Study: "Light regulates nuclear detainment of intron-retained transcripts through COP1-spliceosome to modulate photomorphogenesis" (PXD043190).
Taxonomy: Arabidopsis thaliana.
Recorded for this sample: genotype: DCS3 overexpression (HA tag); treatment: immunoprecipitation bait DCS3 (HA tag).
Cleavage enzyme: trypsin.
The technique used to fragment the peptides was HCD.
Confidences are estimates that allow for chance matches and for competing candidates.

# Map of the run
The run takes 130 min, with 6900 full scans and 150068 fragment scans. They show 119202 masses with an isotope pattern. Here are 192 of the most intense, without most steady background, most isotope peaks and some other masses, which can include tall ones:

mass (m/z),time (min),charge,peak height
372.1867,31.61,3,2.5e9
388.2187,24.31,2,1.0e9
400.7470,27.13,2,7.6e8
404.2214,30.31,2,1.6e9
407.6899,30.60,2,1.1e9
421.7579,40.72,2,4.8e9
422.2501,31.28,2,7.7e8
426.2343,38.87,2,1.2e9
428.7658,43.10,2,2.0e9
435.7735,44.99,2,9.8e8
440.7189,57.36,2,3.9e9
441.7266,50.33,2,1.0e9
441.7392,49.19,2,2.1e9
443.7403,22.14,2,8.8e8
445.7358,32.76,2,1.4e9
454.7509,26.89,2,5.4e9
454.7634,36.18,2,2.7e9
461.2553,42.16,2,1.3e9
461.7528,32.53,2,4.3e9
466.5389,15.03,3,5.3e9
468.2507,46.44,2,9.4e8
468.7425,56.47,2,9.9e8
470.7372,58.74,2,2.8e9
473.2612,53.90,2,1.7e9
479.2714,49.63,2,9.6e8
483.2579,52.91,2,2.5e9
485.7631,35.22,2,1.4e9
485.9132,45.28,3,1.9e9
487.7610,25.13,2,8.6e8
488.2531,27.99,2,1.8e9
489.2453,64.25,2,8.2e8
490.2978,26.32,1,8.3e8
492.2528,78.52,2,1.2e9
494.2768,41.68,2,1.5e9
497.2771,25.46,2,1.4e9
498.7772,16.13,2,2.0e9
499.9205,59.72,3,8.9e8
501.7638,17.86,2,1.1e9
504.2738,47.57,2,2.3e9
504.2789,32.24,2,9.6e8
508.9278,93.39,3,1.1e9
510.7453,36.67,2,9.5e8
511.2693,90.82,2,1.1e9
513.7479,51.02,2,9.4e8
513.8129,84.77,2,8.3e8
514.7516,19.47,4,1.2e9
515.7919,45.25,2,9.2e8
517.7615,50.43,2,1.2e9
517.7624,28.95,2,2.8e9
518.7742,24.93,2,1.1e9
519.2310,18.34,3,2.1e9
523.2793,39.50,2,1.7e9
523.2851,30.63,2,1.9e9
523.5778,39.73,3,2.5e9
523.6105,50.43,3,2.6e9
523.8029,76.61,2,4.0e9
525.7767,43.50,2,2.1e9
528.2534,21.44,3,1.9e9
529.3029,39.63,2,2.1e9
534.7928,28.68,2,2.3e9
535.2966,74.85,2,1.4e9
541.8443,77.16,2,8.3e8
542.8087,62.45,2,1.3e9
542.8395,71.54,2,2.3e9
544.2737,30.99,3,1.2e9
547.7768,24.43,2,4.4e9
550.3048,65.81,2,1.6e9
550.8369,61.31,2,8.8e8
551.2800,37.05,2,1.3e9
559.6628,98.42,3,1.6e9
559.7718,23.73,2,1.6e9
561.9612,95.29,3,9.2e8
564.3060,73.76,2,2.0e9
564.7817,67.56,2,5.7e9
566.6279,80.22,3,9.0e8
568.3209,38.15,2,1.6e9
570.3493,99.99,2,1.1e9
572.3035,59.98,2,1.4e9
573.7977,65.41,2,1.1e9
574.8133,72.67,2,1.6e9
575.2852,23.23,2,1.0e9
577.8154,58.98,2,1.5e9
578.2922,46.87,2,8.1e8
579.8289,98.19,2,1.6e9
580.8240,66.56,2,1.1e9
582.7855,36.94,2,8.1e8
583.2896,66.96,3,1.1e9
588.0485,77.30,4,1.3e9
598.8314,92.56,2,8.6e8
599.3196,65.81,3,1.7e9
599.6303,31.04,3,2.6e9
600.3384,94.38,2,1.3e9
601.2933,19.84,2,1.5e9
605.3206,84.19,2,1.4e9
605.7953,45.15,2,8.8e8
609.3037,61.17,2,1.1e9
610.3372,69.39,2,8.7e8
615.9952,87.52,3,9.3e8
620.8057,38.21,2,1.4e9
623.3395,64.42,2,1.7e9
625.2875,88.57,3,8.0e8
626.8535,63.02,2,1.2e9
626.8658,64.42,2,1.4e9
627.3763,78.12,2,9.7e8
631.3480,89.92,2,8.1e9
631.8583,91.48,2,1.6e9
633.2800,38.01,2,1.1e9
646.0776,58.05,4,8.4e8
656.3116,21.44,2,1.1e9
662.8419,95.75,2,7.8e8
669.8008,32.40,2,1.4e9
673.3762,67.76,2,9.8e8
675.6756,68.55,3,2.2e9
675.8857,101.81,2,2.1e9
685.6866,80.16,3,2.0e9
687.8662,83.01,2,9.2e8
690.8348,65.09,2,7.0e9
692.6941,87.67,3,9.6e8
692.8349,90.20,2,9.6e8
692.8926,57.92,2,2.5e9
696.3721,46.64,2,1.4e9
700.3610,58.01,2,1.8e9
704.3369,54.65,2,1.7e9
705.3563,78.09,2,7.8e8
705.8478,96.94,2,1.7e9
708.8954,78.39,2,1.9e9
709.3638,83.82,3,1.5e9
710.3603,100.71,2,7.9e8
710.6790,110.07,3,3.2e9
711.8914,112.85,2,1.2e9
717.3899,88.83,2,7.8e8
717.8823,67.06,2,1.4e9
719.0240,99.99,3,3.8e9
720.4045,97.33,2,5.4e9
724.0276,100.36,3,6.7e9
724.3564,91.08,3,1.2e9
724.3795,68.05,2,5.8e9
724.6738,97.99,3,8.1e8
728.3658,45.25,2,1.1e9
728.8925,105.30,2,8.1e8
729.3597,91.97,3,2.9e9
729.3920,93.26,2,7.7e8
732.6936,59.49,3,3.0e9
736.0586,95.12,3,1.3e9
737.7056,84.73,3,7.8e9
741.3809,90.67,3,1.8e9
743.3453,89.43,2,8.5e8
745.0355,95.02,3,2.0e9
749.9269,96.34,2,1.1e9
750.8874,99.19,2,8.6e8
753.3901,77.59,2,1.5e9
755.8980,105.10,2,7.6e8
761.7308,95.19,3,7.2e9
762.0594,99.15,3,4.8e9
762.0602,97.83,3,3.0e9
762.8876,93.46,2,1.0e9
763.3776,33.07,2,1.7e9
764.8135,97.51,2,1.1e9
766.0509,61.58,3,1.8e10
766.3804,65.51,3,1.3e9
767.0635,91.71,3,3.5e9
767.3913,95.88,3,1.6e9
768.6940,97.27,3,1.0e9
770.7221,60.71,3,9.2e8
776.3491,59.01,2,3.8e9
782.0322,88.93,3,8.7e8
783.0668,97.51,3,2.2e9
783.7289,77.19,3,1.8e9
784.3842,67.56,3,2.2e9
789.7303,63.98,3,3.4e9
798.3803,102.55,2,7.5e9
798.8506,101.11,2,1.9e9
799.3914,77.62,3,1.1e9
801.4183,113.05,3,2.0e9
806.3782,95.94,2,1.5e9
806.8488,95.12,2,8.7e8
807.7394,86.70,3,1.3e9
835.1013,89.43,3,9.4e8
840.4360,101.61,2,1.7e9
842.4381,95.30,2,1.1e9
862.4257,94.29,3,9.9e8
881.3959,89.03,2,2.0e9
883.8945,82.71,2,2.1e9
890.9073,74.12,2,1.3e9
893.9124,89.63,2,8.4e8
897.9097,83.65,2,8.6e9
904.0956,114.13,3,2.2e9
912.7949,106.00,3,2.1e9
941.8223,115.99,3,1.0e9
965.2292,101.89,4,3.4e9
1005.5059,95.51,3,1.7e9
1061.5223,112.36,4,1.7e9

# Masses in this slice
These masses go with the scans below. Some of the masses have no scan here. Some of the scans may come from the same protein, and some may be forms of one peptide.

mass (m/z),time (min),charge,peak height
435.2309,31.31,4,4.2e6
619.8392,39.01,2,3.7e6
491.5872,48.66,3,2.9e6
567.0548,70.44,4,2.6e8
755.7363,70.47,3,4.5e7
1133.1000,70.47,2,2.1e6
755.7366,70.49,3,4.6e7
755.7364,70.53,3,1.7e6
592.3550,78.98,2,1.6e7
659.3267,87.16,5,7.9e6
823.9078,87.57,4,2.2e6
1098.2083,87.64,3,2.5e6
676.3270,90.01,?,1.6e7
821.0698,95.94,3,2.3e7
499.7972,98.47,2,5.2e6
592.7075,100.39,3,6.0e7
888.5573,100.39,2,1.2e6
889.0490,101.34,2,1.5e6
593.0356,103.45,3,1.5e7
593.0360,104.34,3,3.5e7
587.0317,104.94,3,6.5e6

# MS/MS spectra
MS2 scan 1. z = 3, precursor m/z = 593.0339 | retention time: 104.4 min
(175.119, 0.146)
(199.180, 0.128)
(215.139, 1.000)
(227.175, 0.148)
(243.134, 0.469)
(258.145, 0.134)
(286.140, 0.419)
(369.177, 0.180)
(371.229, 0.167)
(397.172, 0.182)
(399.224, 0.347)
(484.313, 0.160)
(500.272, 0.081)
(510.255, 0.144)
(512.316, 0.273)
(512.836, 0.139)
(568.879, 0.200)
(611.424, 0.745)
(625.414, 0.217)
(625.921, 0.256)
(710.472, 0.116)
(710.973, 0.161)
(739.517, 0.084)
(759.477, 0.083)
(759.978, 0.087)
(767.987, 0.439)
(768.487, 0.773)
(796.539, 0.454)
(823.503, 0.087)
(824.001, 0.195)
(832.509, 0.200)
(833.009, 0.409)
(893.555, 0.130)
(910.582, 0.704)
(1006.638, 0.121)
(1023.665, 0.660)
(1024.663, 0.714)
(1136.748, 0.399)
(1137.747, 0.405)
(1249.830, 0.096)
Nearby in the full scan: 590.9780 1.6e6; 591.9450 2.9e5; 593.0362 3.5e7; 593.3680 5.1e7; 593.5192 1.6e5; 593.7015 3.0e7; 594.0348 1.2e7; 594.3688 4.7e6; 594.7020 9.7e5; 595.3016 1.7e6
Interpretation: IEN(+0.98)GLLLLNGKPLLIR - fairly confident
Peak identities: y1 +R = 175.119, y5 = 611.424, y6 +K = 739.517, y7 +G = 796.539, y8 +N = 910.582, y9 +L = 1023.665, y10 +L = 1136.748, y10^2+ = 568.879, y11 +L = 1249.830, y11^2+ = 625.414, y13^2+ +GL = 710.472, y14^2+ +N(+0.98) = 767.987, y15^2+ +E = 832.509, b2 +IE = 243.134, y8-NH3 = 893.555, y9-NH3 = 1006.638, y14-NH3^2+ = 759.477, y15-H2O^2+ = 823.503, y15-NH3^2+ = 824.001, b4-H2O = 397.172, b5-H2O = 510.255, a2 = 215.139, int LL-CO = 199.180, int LL = 227.175, int N(+0.98)GL = 286.140, int N(+0.98)GLL = 399.224, y11^2+ isotope = 625.921, y13^2+ isotope = 710.973, y14-NH3^2+ isotope = 759.978, y14^2+ isotope = 768.487, y9 isotope = 1024.663, y10 isotope = 1137.747

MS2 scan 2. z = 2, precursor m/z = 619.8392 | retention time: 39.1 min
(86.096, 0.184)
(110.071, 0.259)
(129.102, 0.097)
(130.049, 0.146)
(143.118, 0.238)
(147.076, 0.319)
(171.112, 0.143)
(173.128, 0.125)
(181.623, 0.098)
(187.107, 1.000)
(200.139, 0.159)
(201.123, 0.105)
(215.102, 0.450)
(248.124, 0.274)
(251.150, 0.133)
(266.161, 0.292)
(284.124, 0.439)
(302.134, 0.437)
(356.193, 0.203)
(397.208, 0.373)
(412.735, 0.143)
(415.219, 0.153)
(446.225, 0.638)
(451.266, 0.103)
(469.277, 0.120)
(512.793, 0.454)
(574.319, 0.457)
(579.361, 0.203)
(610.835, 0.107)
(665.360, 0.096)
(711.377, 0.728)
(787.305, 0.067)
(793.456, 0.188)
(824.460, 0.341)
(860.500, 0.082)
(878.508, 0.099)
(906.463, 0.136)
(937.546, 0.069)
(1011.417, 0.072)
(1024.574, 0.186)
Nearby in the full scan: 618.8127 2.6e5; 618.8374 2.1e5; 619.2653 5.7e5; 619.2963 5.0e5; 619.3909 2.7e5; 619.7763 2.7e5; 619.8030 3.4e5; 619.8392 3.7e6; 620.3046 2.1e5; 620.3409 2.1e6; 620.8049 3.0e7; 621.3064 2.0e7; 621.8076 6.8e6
Interpretation: DVSLLHKPTTQ - confident
Peak identities: y1 +Q = 147.076, y2 +T = 248.124, y4 +PT = 446.225, y5 +K = 574.319, y6 +H = 711.377, y6^2+ = 356.193, y7 +L = 824.460, y7^2+ = 412.735, y8 +L = 937.546, y8^2+ = 469.277, y9 +S = 1024.574, y9^2+ = 512.793, b2 +DV = 215.102, b3 +S = 302.134, b4 +L = 415.219, b6 +LH = 665.360, b7 +K = 793.456, y1-NH3 = 130.049, b3-H2O = 284.124, b4-H2O = 397.208, a2 = 187.107, parent-H2O^2+ = 610.835, int SL-CO = 173.128, int SL = 201.123, int LH = 251.150, int HK = 266.161, int SLLH = 451.266, L/I immonium = 86.096, H immonium = 110.071

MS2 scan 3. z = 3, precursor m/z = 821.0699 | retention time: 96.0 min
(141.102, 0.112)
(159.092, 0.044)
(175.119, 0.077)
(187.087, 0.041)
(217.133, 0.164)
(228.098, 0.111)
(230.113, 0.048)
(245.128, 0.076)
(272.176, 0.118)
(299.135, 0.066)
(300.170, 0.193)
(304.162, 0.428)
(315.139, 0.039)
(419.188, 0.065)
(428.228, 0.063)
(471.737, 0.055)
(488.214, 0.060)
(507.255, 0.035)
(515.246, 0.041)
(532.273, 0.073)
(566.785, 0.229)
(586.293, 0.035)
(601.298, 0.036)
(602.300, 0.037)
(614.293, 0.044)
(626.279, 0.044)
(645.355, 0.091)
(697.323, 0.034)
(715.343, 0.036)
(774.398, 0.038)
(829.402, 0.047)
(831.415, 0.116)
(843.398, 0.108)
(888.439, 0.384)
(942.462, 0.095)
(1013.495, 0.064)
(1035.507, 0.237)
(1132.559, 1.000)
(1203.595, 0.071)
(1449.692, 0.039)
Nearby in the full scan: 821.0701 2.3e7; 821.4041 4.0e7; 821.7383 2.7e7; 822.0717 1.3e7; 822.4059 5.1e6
Interpretation: LWQGETQVASGTAPFGGEIIDER - confident
Peak identities: y1 +R = 175.119, y2 +E = 304.162, y3 +D = 419.188, y4 +I = 532.273, y5 +I = 645.355, y6 +E = 774.398, y7 +G = 831.415, y8 +G = 888.439, y9 +F = 1035.507, y10 +P = 1132.559, y10^2+ = 566.785, y11 +A = 1203.595, y11^2+ = 602.300, b2 +LW = 300.170, b3 +Q = 428.228, b5 +GE = 614.293, b6 +T = 715.343, b7 +Q = 843.398, b8 +V = 942.462, b9 +A = 1013.495, y4-NH3 = 515.246, b6-H2O = 697.323, a2 = 272.176, a5 = 586.293, int PF-CO = 217.133, int TQ = 230.113, int PF = 245.128, int PFGGE = 488.214, int PFGGEI = 601.298, W immonium = 159.092

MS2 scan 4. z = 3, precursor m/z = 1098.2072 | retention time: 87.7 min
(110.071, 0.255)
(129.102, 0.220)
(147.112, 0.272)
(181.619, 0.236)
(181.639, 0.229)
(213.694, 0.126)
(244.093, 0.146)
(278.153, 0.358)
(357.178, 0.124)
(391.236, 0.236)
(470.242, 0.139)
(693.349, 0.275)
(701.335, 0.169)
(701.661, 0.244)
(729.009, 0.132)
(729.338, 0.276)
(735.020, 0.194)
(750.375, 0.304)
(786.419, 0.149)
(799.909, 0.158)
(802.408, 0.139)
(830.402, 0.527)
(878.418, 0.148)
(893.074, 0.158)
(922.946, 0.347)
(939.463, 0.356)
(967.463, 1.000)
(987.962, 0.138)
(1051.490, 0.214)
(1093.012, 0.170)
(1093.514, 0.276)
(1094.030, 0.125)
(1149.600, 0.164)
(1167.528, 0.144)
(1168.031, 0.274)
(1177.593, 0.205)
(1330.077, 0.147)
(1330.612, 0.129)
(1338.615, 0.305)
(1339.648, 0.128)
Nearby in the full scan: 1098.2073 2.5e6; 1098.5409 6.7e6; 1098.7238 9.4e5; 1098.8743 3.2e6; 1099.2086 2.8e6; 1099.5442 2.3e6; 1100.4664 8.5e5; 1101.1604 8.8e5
Interpretation: GVNRHEHHPLHGQVMDEQTMVQDILLMK - fairly confident
Peak identities: y1 +K = 147.112, y2 +M = 278.153, y3 +L = 391.236, b6 = 693.349, b7 +H = 830.402, b8 +H = 967.463, b10 +PL = 1177.593, b13^2+ +HGQ = 750.375, b14^2+ +V = 799.909, b16^2+ +MD = 922.946, b18^2+ +EQ = 1051.490, b20^2+ +TM = 1167.528, b23^2+ +VQD = 1338.615, b19-H2O^2+ = 1093.012, b19-NH3^2+ = 1093.514, b23-NH3^2+ = 1330.077, a2 = 129.102, a7 = 802.408, a8 = 939.463, a10 = 1149.600, int QD = 244.093, int QDI = 357.178, H immonium = 110.071, b20^2+ isotope = 1168.031

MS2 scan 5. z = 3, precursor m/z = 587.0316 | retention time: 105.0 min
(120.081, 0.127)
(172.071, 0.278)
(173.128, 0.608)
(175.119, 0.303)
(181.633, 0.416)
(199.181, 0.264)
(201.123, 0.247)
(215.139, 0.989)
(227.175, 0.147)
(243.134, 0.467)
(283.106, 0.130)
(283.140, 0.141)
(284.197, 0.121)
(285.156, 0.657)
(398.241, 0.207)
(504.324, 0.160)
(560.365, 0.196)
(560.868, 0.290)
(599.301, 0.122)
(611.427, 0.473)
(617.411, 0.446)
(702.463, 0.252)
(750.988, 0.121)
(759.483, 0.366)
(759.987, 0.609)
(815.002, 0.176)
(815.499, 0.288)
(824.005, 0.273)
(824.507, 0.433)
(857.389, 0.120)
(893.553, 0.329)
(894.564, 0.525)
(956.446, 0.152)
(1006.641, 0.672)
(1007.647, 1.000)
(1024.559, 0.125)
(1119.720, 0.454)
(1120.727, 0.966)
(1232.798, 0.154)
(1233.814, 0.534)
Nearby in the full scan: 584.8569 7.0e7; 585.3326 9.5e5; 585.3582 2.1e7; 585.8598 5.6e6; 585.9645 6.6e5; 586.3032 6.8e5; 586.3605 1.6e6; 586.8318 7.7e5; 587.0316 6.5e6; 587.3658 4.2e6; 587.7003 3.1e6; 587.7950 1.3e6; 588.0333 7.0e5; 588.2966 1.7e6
Interpretation: IENGLLLLN(-17.03)GKPLLIR - tentative
Peak identities: y1 +R = 175.119, y5 = 611.427, y8 +N(-17.03)GK = 893.553, y9 +L = 1006.641, y10 +L = 1119.720, y10^2+ = 560.365, y11 +L = 1232.798, b2 +IE = 243.134, a2 = 215.139, int N(-17.03)GK = 283.140, int GLL = 284.197, int NGL = 285.156, int NGLL = 398.241

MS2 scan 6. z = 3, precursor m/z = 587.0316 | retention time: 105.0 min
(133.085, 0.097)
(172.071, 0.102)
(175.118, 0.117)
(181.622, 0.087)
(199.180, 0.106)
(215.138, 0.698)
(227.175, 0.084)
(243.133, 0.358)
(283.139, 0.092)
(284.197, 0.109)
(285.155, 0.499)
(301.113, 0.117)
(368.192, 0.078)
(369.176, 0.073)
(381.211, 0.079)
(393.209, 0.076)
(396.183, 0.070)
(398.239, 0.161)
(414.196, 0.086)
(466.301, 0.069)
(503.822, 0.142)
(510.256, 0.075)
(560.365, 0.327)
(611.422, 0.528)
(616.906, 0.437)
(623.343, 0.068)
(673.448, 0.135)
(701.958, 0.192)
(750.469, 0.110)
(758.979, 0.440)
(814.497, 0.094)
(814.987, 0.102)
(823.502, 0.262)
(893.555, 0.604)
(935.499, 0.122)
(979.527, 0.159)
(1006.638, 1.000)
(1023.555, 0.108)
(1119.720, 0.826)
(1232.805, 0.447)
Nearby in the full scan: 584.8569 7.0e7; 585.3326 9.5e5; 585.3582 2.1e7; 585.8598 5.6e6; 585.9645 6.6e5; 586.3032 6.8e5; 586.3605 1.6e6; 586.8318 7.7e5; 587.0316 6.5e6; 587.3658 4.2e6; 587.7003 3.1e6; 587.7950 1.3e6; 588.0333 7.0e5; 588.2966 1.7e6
Compared with scan 1, the neutral mass is about 18.01 Da lighter. The peaks in common include scan 1's b2, y1 and y5. Moved by the same mass, divided by the ion's charge: scan 1's y14^2+ to 758.979, y15^2+ to 823.502.
Interpretation: IENGLLLLN(-17.03)GKPLLIR - leaning
Peak identities: y1 +R = 175.118, y5 = 611.422, y8 +N(-17.03)GK = 893.555, y9 +L = 1006.638, y9^2+ = 503.822, y10 +L = 1119.720, y10^2+ = 560.365, y11 +L = 1232.805, y11^2+ = 616.906, y12^2+ +L = 673.448, y13^2+ +G = 701.958, y14^2+ +N = 758.979, y15^2+ +E = 823.502, b2 +IE = 243.133, b4 +NG = 414.196, y14-NH3^2+ = 750.469, y15-H2O^2+ = 814.497, y15-NH3^2+ = 814.987, b4-H2O = 396.183, b5-NH3 = 510.256, b6-NH3 = 623.343, a2 = 215.138, int NG = 172.071, int LL-CO = 199.180, int LL = 227.175, int N(-17.03)GK = 283.139, int GLL = 284.197, int NGL = 285.155, int ENG = 301.113, int LLN(-17.03)G = 381.211, int NGLL = 398.239

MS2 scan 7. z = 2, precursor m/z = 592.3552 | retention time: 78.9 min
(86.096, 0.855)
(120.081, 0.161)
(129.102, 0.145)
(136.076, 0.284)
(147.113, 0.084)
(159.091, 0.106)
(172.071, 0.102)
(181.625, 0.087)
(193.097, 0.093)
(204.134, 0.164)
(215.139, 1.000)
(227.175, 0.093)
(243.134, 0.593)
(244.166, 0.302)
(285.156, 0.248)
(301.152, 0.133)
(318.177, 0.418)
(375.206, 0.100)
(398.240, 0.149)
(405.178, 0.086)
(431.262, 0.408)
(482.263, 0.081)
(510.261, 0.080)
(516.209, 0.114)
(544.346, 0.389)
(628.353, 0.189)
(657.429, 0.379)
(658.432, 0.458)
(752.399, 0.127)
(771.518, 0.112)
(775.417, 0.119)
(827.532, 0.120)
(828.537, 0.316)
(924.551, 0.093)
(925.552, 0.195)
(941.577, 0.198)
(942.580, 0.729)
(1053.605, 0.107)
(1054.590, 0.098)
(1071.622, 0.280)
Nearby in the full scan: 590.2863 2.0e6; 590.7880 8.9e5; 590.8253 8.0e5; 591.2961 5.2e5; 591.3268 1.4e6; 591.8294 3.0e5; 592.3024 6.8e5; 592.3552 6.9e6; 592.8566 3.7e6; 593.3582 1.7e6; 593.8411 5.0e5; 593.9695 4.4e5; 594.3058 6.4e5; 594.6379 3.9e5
Interpretation: IENGLLLLNGK - confident
Peak identities: y1 +K = 147.113, y2 +G = 204.134, y3 +N = 318.177, y4 +L = 431.262, y5 +L = 544.346, y6 +L = 657.429, y8 +GL = 827.532, y9 +N = 941.577, b2 +IE = 243.134, y1-H2O = 129.102, y3-NH3 = 301.152, y9-NH3 = 924.551, b5-NH3 = 510.261, a2 = 215.139, int NG = 172.071, int LL = 227.175, int NGL = 285.156, int NGLL = 398.240, L/I immonium = 86.096

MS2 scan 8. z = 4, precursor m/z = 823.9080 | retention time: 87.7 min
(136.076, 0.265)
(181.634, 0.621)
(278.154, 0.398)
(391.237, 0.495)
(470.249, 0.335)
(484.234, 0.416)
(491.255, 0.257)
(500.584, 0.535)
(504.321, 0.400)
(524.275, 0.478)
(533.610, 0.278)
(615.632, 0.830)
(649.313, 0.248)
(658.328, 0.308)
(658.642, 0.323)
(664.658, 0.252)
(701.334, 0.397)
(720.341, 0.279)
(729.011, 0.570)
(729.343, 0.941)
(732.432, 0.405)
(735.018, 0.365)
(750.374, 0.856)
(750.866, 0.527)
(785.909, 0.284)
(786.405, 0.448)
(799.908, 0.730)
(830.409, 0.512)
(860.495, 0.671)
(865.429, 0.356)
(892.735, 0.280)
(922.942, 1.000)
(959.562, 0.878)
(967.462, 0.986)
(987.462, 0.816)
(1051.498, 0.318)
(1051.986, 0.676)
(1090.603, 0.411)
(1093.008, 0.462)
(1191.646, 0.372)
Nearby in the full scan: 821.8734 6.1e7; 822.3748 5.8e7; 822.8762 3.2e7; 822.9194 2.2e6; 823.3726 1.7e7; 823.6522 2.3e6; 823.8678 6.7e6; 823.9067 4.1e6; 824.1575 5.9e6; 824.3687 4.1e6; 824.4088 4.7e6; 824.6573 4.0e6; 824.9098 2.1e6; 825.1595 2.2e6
Same neutral mass as scan 4, at another charge and at about the same time. Shared peaks include scan 4's b7, b8, b13^2+, b14^2+, b16^2+, b18^2+, y2 and y3.
Interpretation: GVNRHEHHPLHGQVMDEQTMVQDILLMK - confident
Peak identities: y2 +MK = 278.154, y3 +L = 391.237, y4 +L = 504.321, y6 +DI = 732.432, y7 +Q = 860.495, y8 +V = 959.562, y9 +M = 1090.603, y10 +T = 1191.646, b7 = 830.409, b8 +H = 967.462, b8^2+ = 484.234, b13^2+ = 750.374, b13^3+ = 500.584, b14^2+ +V = 799.908, b14^3+ = 533.610, b15^2+ +M = 865.429, b16^2+ +D = 922.942, b16^3+ = 615.632, b17^2+ +E = 987.462, b17^3+ = 658.642, b18^2+ +Q = 1051.498, b18^3+ = 701.334, b19^3+ +T = 735.018, b23^3+ = 892.735, b11-NH3^2+ = 649.313, b19-H2O^2+ = 1093.008

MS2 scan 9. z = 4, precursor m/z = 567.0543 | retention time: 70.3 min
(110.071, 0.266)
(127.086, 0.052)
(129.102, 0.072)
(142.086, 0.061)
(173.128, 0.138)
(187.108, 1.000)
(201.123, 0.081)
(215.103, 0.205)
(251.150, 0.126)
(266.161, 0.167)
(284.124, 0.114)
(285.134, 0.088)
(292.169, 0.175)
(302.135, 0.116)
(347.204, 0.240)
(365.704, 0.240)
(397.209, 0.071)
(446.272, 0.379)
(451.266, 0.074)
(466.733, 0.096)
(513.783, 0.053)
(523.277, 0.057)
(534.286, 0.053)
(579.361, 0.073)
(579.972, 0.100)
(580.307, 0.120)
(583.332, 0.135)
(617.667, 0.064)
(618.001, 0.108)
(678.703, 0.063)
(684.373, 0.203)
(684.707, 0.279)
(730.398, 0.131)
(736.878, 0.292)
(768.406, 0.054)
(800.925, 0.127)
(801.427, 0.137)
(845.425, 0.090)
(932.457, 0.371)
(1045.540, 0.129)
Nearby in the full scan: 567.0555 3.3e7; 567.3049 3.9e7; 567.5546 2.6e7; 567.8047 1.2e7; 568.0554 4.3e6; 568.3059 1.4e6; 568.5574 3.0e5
Interpretation: DVSLLHKPTTQISDFHVATR - confident
Peak identities: y3 +ATR = 347.204, y4 +V = 446.272, y5 +H = 583.332, y5^2+ = 292.169, y6 +F = 730.398, y6^2+ = 365.704, y7 +D = 845.425, y8 +S = 932.457, y8^2+ = 466.733, y9 +I = 1045.540, y9^2+ = 523.277, y13^2+ = 736.878, y14^2+ +K = 800.925, y14^3+ = 534.286, y15^3+ +H = 579.972, y16^3+ +L = 617.667, y18^3+ +SL = 684.373, b2 +DV = 215.103, b3 +S = 302.135, b14^2+ = 768.406, b3-H2O = 284.124, b4-H2O = 397.209, a2 = 187.108, int SL-CO = 173.128, int SL = 201.123, int LH = 251.150, int HK = 266.161, int FH = 285.134, int SLLH = 451.266, H immonium = 110.071, y15^3+ isotope = 580.307, y16^3+ isotope = 618.001, y18^3+ isotope = 684.707, y14^2+ isotope = 801.427

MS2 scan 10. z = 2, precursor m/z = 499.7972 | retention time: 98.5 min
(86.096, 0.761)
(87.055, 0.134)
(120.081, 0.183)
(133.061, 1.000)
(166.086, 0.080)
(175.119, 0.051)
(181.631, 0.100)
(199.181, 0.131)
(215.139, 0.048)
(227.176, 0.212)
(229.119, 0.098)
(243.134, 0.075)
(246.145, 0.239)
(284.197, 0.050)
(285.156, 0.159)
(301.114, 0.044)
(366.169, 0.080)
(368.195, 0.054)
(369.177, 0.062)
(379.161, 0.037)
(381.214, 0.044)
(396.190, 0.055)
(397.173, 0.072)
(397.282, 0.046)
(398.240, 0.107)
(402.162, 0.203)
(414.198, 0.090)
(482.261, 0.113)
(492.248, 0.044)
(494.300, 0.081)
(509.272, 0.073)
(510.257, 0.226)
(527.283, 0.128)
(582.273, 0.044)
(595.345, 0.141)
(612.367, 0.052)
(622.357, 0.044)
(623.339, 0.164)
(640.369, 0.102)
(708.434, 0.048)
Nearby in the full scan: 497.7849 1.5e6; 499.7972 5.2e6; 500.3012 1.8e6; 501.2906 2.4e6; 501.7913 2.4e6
Against scan 7, this peptide measures about 185.12 Da lighter. The peaks in common include scan 7's b2. Shifted by that mass: that scan's y3 to 133.061 (y1 here), y4 to 246.145 (y2 here).
Interpretation: IENGLLLLN - confident
Peak identities: y1 +N = 133.061, y2 +L = 246.145, b2 +IE = 243.134, b4 +NG = 414.198, b5 +L = 527.283, b6 +L = 640.369, y2-NH3 = 229.119, b4-H2O = 396.190, b4-NH3 = 397.173, b5-H2O = 509.272, b5-NH3 = 510.257, b6-H2O = 622.357, b6-NH3 = 623.339, a2 = 215.139, int LL-CO = 199.181, int LL = 227.176, int GLL = 284.197, int NGL = 285.156, int ENG = 301.114, int GLLL = 397.282, int NGLL = 398.240, L/I immonium = 86.096, N immonium = 87.055

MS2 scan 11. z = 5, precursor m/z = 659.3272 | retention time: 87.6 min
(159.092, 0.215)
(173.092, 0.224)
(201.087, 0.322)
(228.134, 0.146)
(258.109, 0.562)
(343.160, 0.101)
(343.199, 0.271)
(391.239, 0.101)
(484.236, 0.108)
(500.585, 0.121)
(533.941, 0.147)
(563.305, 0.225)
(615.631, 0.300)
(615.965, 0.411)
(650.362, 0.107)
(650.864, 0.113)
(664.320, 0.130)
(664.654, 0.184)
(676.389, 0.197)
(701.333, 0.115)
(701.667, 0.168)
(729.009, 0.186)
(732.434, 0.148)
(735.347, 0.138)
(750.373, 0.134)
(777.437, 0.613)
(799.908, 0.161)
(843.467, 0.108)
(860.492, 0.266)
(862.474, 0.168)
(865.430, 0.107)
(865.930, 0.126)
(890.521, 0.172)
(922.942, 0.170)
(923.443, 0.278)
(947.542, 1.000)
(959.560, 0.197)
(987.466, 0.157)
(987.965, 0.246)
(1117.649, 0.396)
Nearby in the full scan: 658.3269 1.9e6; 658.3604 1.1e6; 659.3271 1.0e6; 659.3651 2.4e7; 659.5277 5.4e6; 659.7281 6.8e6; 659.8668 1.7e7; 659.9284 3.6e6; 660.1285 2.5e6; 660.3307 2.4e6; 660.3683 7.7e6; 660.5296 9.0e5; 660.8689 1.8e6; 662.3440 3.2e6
The same neutral mass as scan 4, in a different charge state and at about the same time. Recurring here: that scan's b13^2+, b14^2+, b16^2+ and y3.
Interpretation: GVNRHEHHPLHGQVMDEQTMVQDILLMK - fairly confident
Peak identities: y3 +LMK = 391.239, y6 +DIL = 732.434, y7 +Q = 860.492, y8 +V = 959.560, b8^2+ = 484.236, b13^2+ = 750.373, b13^3+ = 500.585, b14^2+ +V = 799.908, b15^2+ +M = 865.430, b16^2+ +D = 922.942, b16^3+ = 615.631, b17^2+ +E = 987.466, b18^3+ +Q = 701.333, y7-NH3 = 843.467, int VQD = 343.160, b16^3+ isotope = 615.965, b18^3+ isotope = 701.667, b15^2+ isotope = 865.930, b16^2+ isotope = 923.443, b17^2+ isotope = 987.965
Likely also present: AEGLGLTLSSLEK, charge 2, m/z 659.37; its peaks: b2 = 201.087, b3 = 258.109, y5 = 563.305, y6 = 676.389, y7 = 777.437, y8 = 890.521, y9 = 947.542, y11 = 1117.649

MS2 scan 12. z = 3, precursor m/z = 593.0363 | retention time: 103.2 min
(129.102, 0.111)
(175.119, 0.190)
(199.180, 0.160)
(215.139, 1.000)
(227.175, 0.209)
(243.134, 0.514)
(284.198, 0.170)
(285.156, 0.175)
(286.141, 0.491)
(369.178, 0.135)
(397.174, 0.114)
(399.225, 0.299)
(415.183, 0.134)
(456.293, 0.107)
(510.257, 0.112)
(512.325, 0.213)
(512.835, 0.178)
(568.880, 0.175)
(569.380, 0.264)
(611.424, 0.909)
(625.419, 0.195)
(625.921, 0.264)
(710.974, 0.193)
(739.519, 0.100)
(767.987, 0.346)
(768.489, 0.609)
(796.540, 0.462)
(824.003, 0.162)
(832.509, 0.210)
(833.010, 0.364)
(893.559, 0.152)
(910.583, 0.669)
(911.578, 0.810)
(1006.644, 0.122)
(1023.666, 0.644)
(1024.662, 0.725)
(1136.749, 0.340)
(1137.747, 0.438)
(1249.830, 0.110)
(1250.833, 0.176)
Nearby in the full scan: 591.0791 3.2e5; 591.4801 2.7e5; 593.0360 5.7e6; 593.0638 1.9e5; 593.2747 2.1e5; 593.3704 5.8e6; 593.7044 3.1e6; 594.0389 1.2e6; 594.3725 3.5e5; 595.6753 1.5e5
Same precursor as scan 1. A modification may sit on another residue here, which would move the fragments between the two sites. Recurring here: scan 1's b2, y1, y5, y6, y7, y14^2+ and y15^2+.
Interpretation: IENGLLLLN(+0.98)GKPLLIR - confident
Peak identities: y1 +R = 175.119, y5 = 611.424, y6 +K = 739.519, y7 +G = 796.540, y8 +N(+0.98) = 911.578, y8^2+ = 456.293, y9 +L = 1024.662, y9^2+ = 512.835, y10 +L = 1137.747, y10^2+ = 569.380, y11 +L = 1250.833, y11^2+ = 625.921, y13^2+ +GL = 710.974, y14^2+ +N = 767.987, y15^2+ +E = 832.509, b2 +IE = 243.134, y15-NH3^2+ = 824.003, b4-NH3 = 397.174, b5-NH3 = 510.257, a2 = 215.139, int LL-CO = 199.180, int LL = 227.175, int GLL = 284.198, int NGL = 285.156, int LN(+0.98)G = 286.141, int LLN(+0.98)G = 399.225, y14^2+ isotope = 768.489, y15^2+ isotope = 833.010

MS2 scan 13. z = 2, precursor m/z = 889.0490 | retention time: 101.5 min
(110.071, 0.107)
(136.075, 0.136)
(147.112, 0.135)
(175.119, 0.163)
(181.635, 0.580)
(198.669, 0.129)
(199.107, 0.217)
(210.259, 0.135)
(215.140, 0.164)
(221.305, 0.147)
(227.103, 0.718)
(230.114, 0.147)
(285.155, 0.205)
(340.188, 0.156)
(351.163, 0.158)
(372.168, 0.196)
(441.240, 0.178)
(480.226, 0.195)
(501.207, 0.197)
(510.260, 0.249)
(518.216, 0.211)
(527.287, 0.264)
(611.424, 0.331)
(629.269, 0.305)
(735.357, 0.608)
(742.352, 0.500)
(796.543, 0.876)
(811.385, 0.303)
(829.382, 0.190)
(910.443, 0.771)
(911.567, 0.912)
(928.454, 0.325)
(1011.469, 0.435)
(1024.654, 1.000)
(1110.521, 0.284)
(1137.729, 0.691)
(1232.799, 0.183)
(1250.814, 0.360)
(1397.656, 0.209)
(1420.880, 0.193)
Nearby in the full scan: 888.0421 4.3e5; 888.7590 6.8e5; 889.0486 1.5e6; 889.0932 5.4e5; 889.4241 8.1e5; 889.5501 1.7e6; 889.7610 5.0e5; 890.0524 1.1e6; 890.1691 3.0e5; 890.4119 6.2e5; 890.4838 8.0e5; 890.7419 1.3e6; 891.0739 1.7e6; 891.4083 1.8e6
Same neutral mass as scan 1, at another charge, but 3 min earlier. A modification may sit on another residue here, which would move the fragments between the two sites. Shared peaks include scan 1's y1, y5 and y7.
Interpretation: IENGLLLLN(+0.98)GKPLLIR - fairly confident
Peak identities: y1 +R = 175.119, y5 = 611.424, y7 +GK = 796.543, y8 +N(+0.98) = 911.567, y9 +L = 1024.654, y10 +L = 1137.729, y11 +L = 1250.814, b5 = 527.287, b5-NH3 = 510.260, a2 = 215.140, int NGL = 285.155

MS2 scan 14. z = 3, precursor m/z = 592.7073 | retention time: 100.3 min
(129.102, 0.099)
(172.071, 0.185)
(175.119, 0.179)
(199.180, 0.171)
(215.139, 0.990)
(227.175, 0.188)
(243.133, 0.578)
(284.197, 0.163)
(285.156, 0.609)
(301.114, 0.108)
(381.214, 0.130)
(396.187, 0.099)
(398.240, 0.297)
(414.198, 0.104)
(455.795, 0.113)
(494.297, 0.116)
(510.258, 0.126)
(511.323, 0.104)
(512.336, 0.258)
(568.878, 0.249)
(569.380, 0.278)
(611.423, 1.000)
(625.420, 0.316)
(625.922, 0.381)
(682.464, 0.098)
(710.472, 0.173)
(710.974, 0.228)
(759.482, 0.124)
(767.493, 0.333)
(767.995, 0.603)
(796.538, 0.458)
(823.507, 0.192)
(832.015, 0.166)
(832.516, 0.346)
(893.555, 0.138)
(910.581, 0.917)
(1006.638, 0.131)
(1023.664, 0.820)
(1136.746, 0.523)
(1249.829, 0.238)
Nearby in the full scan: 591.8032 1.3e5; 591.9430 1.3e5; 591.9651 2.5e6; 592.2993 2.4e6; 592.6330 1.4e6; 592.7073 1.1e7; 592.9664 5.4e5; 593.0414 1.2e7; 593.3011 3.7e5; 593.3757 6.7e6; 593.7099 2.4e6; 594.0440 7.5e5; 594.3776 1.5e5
Relative to scan 1, the neutral mass is about 0.98 Da lighter. The peaks in common include that scan's y7, y8, y9, y10, y10^2+, y11, y11^2+ and y13^2+. Moved by the same mass, divided by the ion's charge: that scan's y14^2+ to 767.493, y15^2+ to 832.015.
Interpretation: IENGLLLLNGKPLLIR - confident
Peak identities: y1 +R = 175.119, y5 = 611.423, y7 +GK = 796.538, y8 +N = 910.581, y8^2+ = 455.795, y9 +L = 1023.664, y9^2+ = 512.336, y10 +L = 1136.746, y10^2+ = 568.878, y11 +L = 1249.829, y11^2+ = 625.420, y13^2+ +GL = 710.472, y14^2+ +N = 767.493, y15^2+ +E = 832.015, b2 +IE = 243.133, b4 +NG = 414.198, y8-NH3 = 893.555, y9-NH3 = 1006.638, y15-NH3^2+ = 823.507, b4-H2O = 396.187, b5-NH3 = 510.258, a2 = 215.139, int NG = 172.071, int LL-CO = 199.180, int LL = 227.175, int GLL = 284.197, int NGL = 285.156, int ENG = 301.114, int NGLL = 398.240, y10^2+ isotope = 569.380, y11^2+ isotope = 625.922, y13^2+ isotope = 710.974, y14^2+ isotope = 767.995

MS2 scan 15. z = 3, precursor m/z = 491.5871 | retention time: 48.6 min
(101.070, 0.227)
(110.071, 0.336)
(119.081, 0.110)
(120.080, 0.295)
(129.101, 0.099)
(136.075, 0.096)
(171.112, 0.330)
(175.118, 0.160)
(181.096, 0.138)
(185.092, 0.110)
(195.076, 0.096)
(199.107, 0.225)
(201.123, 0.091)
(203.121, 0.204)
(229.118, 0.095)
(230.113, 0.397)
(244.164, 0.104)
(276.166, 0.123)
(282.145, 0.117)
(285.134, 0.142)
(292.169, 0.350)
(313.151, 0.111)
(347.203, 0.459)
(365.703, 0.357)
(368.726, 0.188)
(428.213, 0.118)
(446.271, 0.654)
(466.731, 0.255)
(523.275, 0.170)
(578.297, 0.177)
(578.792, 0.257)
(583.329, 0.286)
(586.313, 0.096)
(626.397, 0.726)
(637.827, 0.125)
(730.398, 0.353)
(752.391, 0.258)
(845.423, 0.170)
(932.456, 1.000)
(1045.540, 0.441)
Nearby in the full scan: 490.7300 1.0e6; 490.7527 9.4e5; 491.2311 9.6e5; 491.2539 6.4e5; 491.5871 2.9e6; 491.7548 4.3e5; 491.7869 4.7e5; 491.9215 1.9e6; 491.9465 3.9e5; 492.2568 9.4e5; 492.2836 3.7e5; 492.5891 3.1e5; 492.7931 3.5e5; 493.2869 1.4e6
Against scan 9, the neutral mass is about 792.45 Da lighter. Recurring here: scan 9's y5^2+, y6, y6^2+, y7, y8, y8^2+, y9 and y9^2+.
Interpretation: PTTQISDFHVATR - confident
Peak identities: y1 +R = 175.118, y2 +T = 276.166, y3 +A = 347.203, y4 +V = 446.271, y5 +H = 583.329, y5^2+ = 292.169, y6 +F = 730.398, y6^2+ = 365.703, y7 +D = 845.423, y8 +S = 932.456, y8^2+ = 466.731, y9 +I = 1045.540, y9^2+ = 523.275, y11^2+ +TQ = 637.827, b2 +PT = 199.107, b4 +TQ = 428.213, y10-H2O^2+ = 578.297, y10-NH3^2+ = 578.792, b2-H2O = 181.096, b3-H2O = 282.145, a2 = 171.112, int IS = 201.123, int TQ = 230.113, int FH = 285.134, Q immonium = 101.070, H immonium = 110.071, F immonium = 120.080

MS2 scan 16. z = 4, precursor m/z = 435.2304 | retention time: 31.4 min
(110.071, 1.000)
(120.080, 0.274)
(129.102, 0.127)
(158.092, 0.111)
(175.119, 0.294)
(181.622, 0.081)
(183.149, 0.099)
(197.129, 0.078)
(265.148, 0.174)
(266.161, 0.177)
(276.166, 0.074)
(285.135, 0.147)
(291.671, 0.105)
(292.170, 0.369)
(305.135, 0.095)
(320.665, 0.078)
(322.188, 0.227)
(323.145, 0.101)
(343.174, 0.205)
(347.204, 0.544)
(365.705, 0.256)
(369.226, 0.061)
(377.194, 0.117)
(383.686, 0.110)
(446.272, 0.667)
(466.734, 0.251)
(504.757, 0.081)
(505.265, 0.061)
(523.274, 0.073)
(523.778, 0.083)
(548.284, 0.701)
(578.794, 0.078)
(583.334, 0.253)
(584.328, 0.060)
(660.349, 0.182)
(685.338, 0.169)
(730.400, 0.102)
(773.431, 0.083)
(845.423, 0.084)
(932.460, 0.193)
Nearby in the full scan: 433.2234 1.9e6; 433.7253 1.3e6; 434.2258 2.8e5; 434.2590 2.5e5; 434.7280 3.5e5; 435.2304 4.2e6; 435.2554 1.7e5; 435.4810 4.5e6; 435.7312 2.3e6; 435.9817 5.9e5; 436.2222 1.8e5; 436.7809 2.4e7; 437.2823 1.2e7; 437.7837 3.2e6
Compared with scan 15, this peptide measures about 265.15 Da heavier. Recurring here: scan 15's y5, y5^2+, y6, y6^2+, y7, y8, y8^2+ and y9^2+.
Interpretation: HKPTTQISDFHVATR - confident
Peak identities: y1 +R = 175.119, y2 +T = 276.166, y3 +A = 347.204, y4 +V = 446.272, y5 +H = 583.334, y5^2+ = 292.170, y6 +F = 730.400, y6^2+ = 365.705, y7 +D = 845.423, y8 +S = 932.460, y8^2+ = 466.734, y9^2+ +I = 523.274, b2 +HK = 266.161, b9^2+ = 504.757, y1-NH3 = 158.092, y10-NH3^2+ = 578.794, b5-NH3 = 548.284, int FH = 285.135, H immonium = 110.071, F immonium = 120.080, y9^2+ isotope = 523.778

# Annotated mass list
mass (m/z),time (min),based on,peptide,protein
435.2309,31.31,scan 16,HKPTTQISDFHVATR,lacZ
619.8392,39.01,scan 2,DVSLLHKPTTQ,lacZ
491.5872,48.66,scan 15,PTTQISDFHVATR,lacZ
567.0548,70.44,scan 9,DVSLLHKPTTQISDFHVATR,lacZ
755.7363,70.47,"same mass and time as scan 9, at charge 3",DVSLLHKPTTQISDFHVATR,lacZ
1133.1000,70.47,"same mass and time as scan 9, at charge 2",DVSLLHKPTTQISDFHVATR,lacZ
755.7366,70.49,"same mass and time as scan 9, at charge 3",DVSLLHKPTTQISDFHVATR,lacZ
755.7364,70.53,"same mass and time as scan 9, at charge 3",DVSLLHKPTTQISDFHVATR,lacZ
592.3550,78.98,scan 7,IENGLLLLNGK,lacZ
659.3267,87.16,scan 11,GVNRHEHHPLHGQVMDEQTMVQDILLMK,lacZ
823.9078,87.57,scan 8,GVNRHEHHPLHGQVMDEQTMVQDILLMK,lacZ
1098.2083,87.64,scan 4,GVNRHEHHPLHGQVMDEQTMVQDILLMK,lacZ
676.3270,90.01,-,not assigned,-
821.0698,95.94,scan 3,LWQGETQVASGTAPFGGEIIDER,lacZ
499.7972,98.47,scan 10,IENGLLLLN,lacZ
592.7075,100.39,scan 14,IENGLLLLNGKPLLIR,lacZ
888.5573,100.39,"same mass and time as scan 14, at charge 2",IENGLLLLNGKPLLIR,lacZ
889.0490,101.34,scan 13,IENGLLLLN(+0.98)GKPLLIR,lacZ
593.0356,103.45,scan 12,IENGLLLLN(+0.98)GKPLLIR,lacZ
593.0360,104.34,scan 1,IEN(+0.98)GLLLLNGKPLLIR,lacZ
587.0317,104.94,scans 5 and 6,IENGLLLLN(-17.03)GKPLLIR (uncertain),"lacZ, if the peptide is right"

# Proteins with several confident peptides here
- Scans 1, 2, 3, 4, 7, 8, 9, 10, 11, 12, 13, 14, 15 and 16: 9 peptides of Beta-galactosidase (lacZ, P00722, Escherichia coli). These scans cover residues 212-231, 261-283 and 338-381 of its 1024 residues. Scans 5 and 6 may belong here too.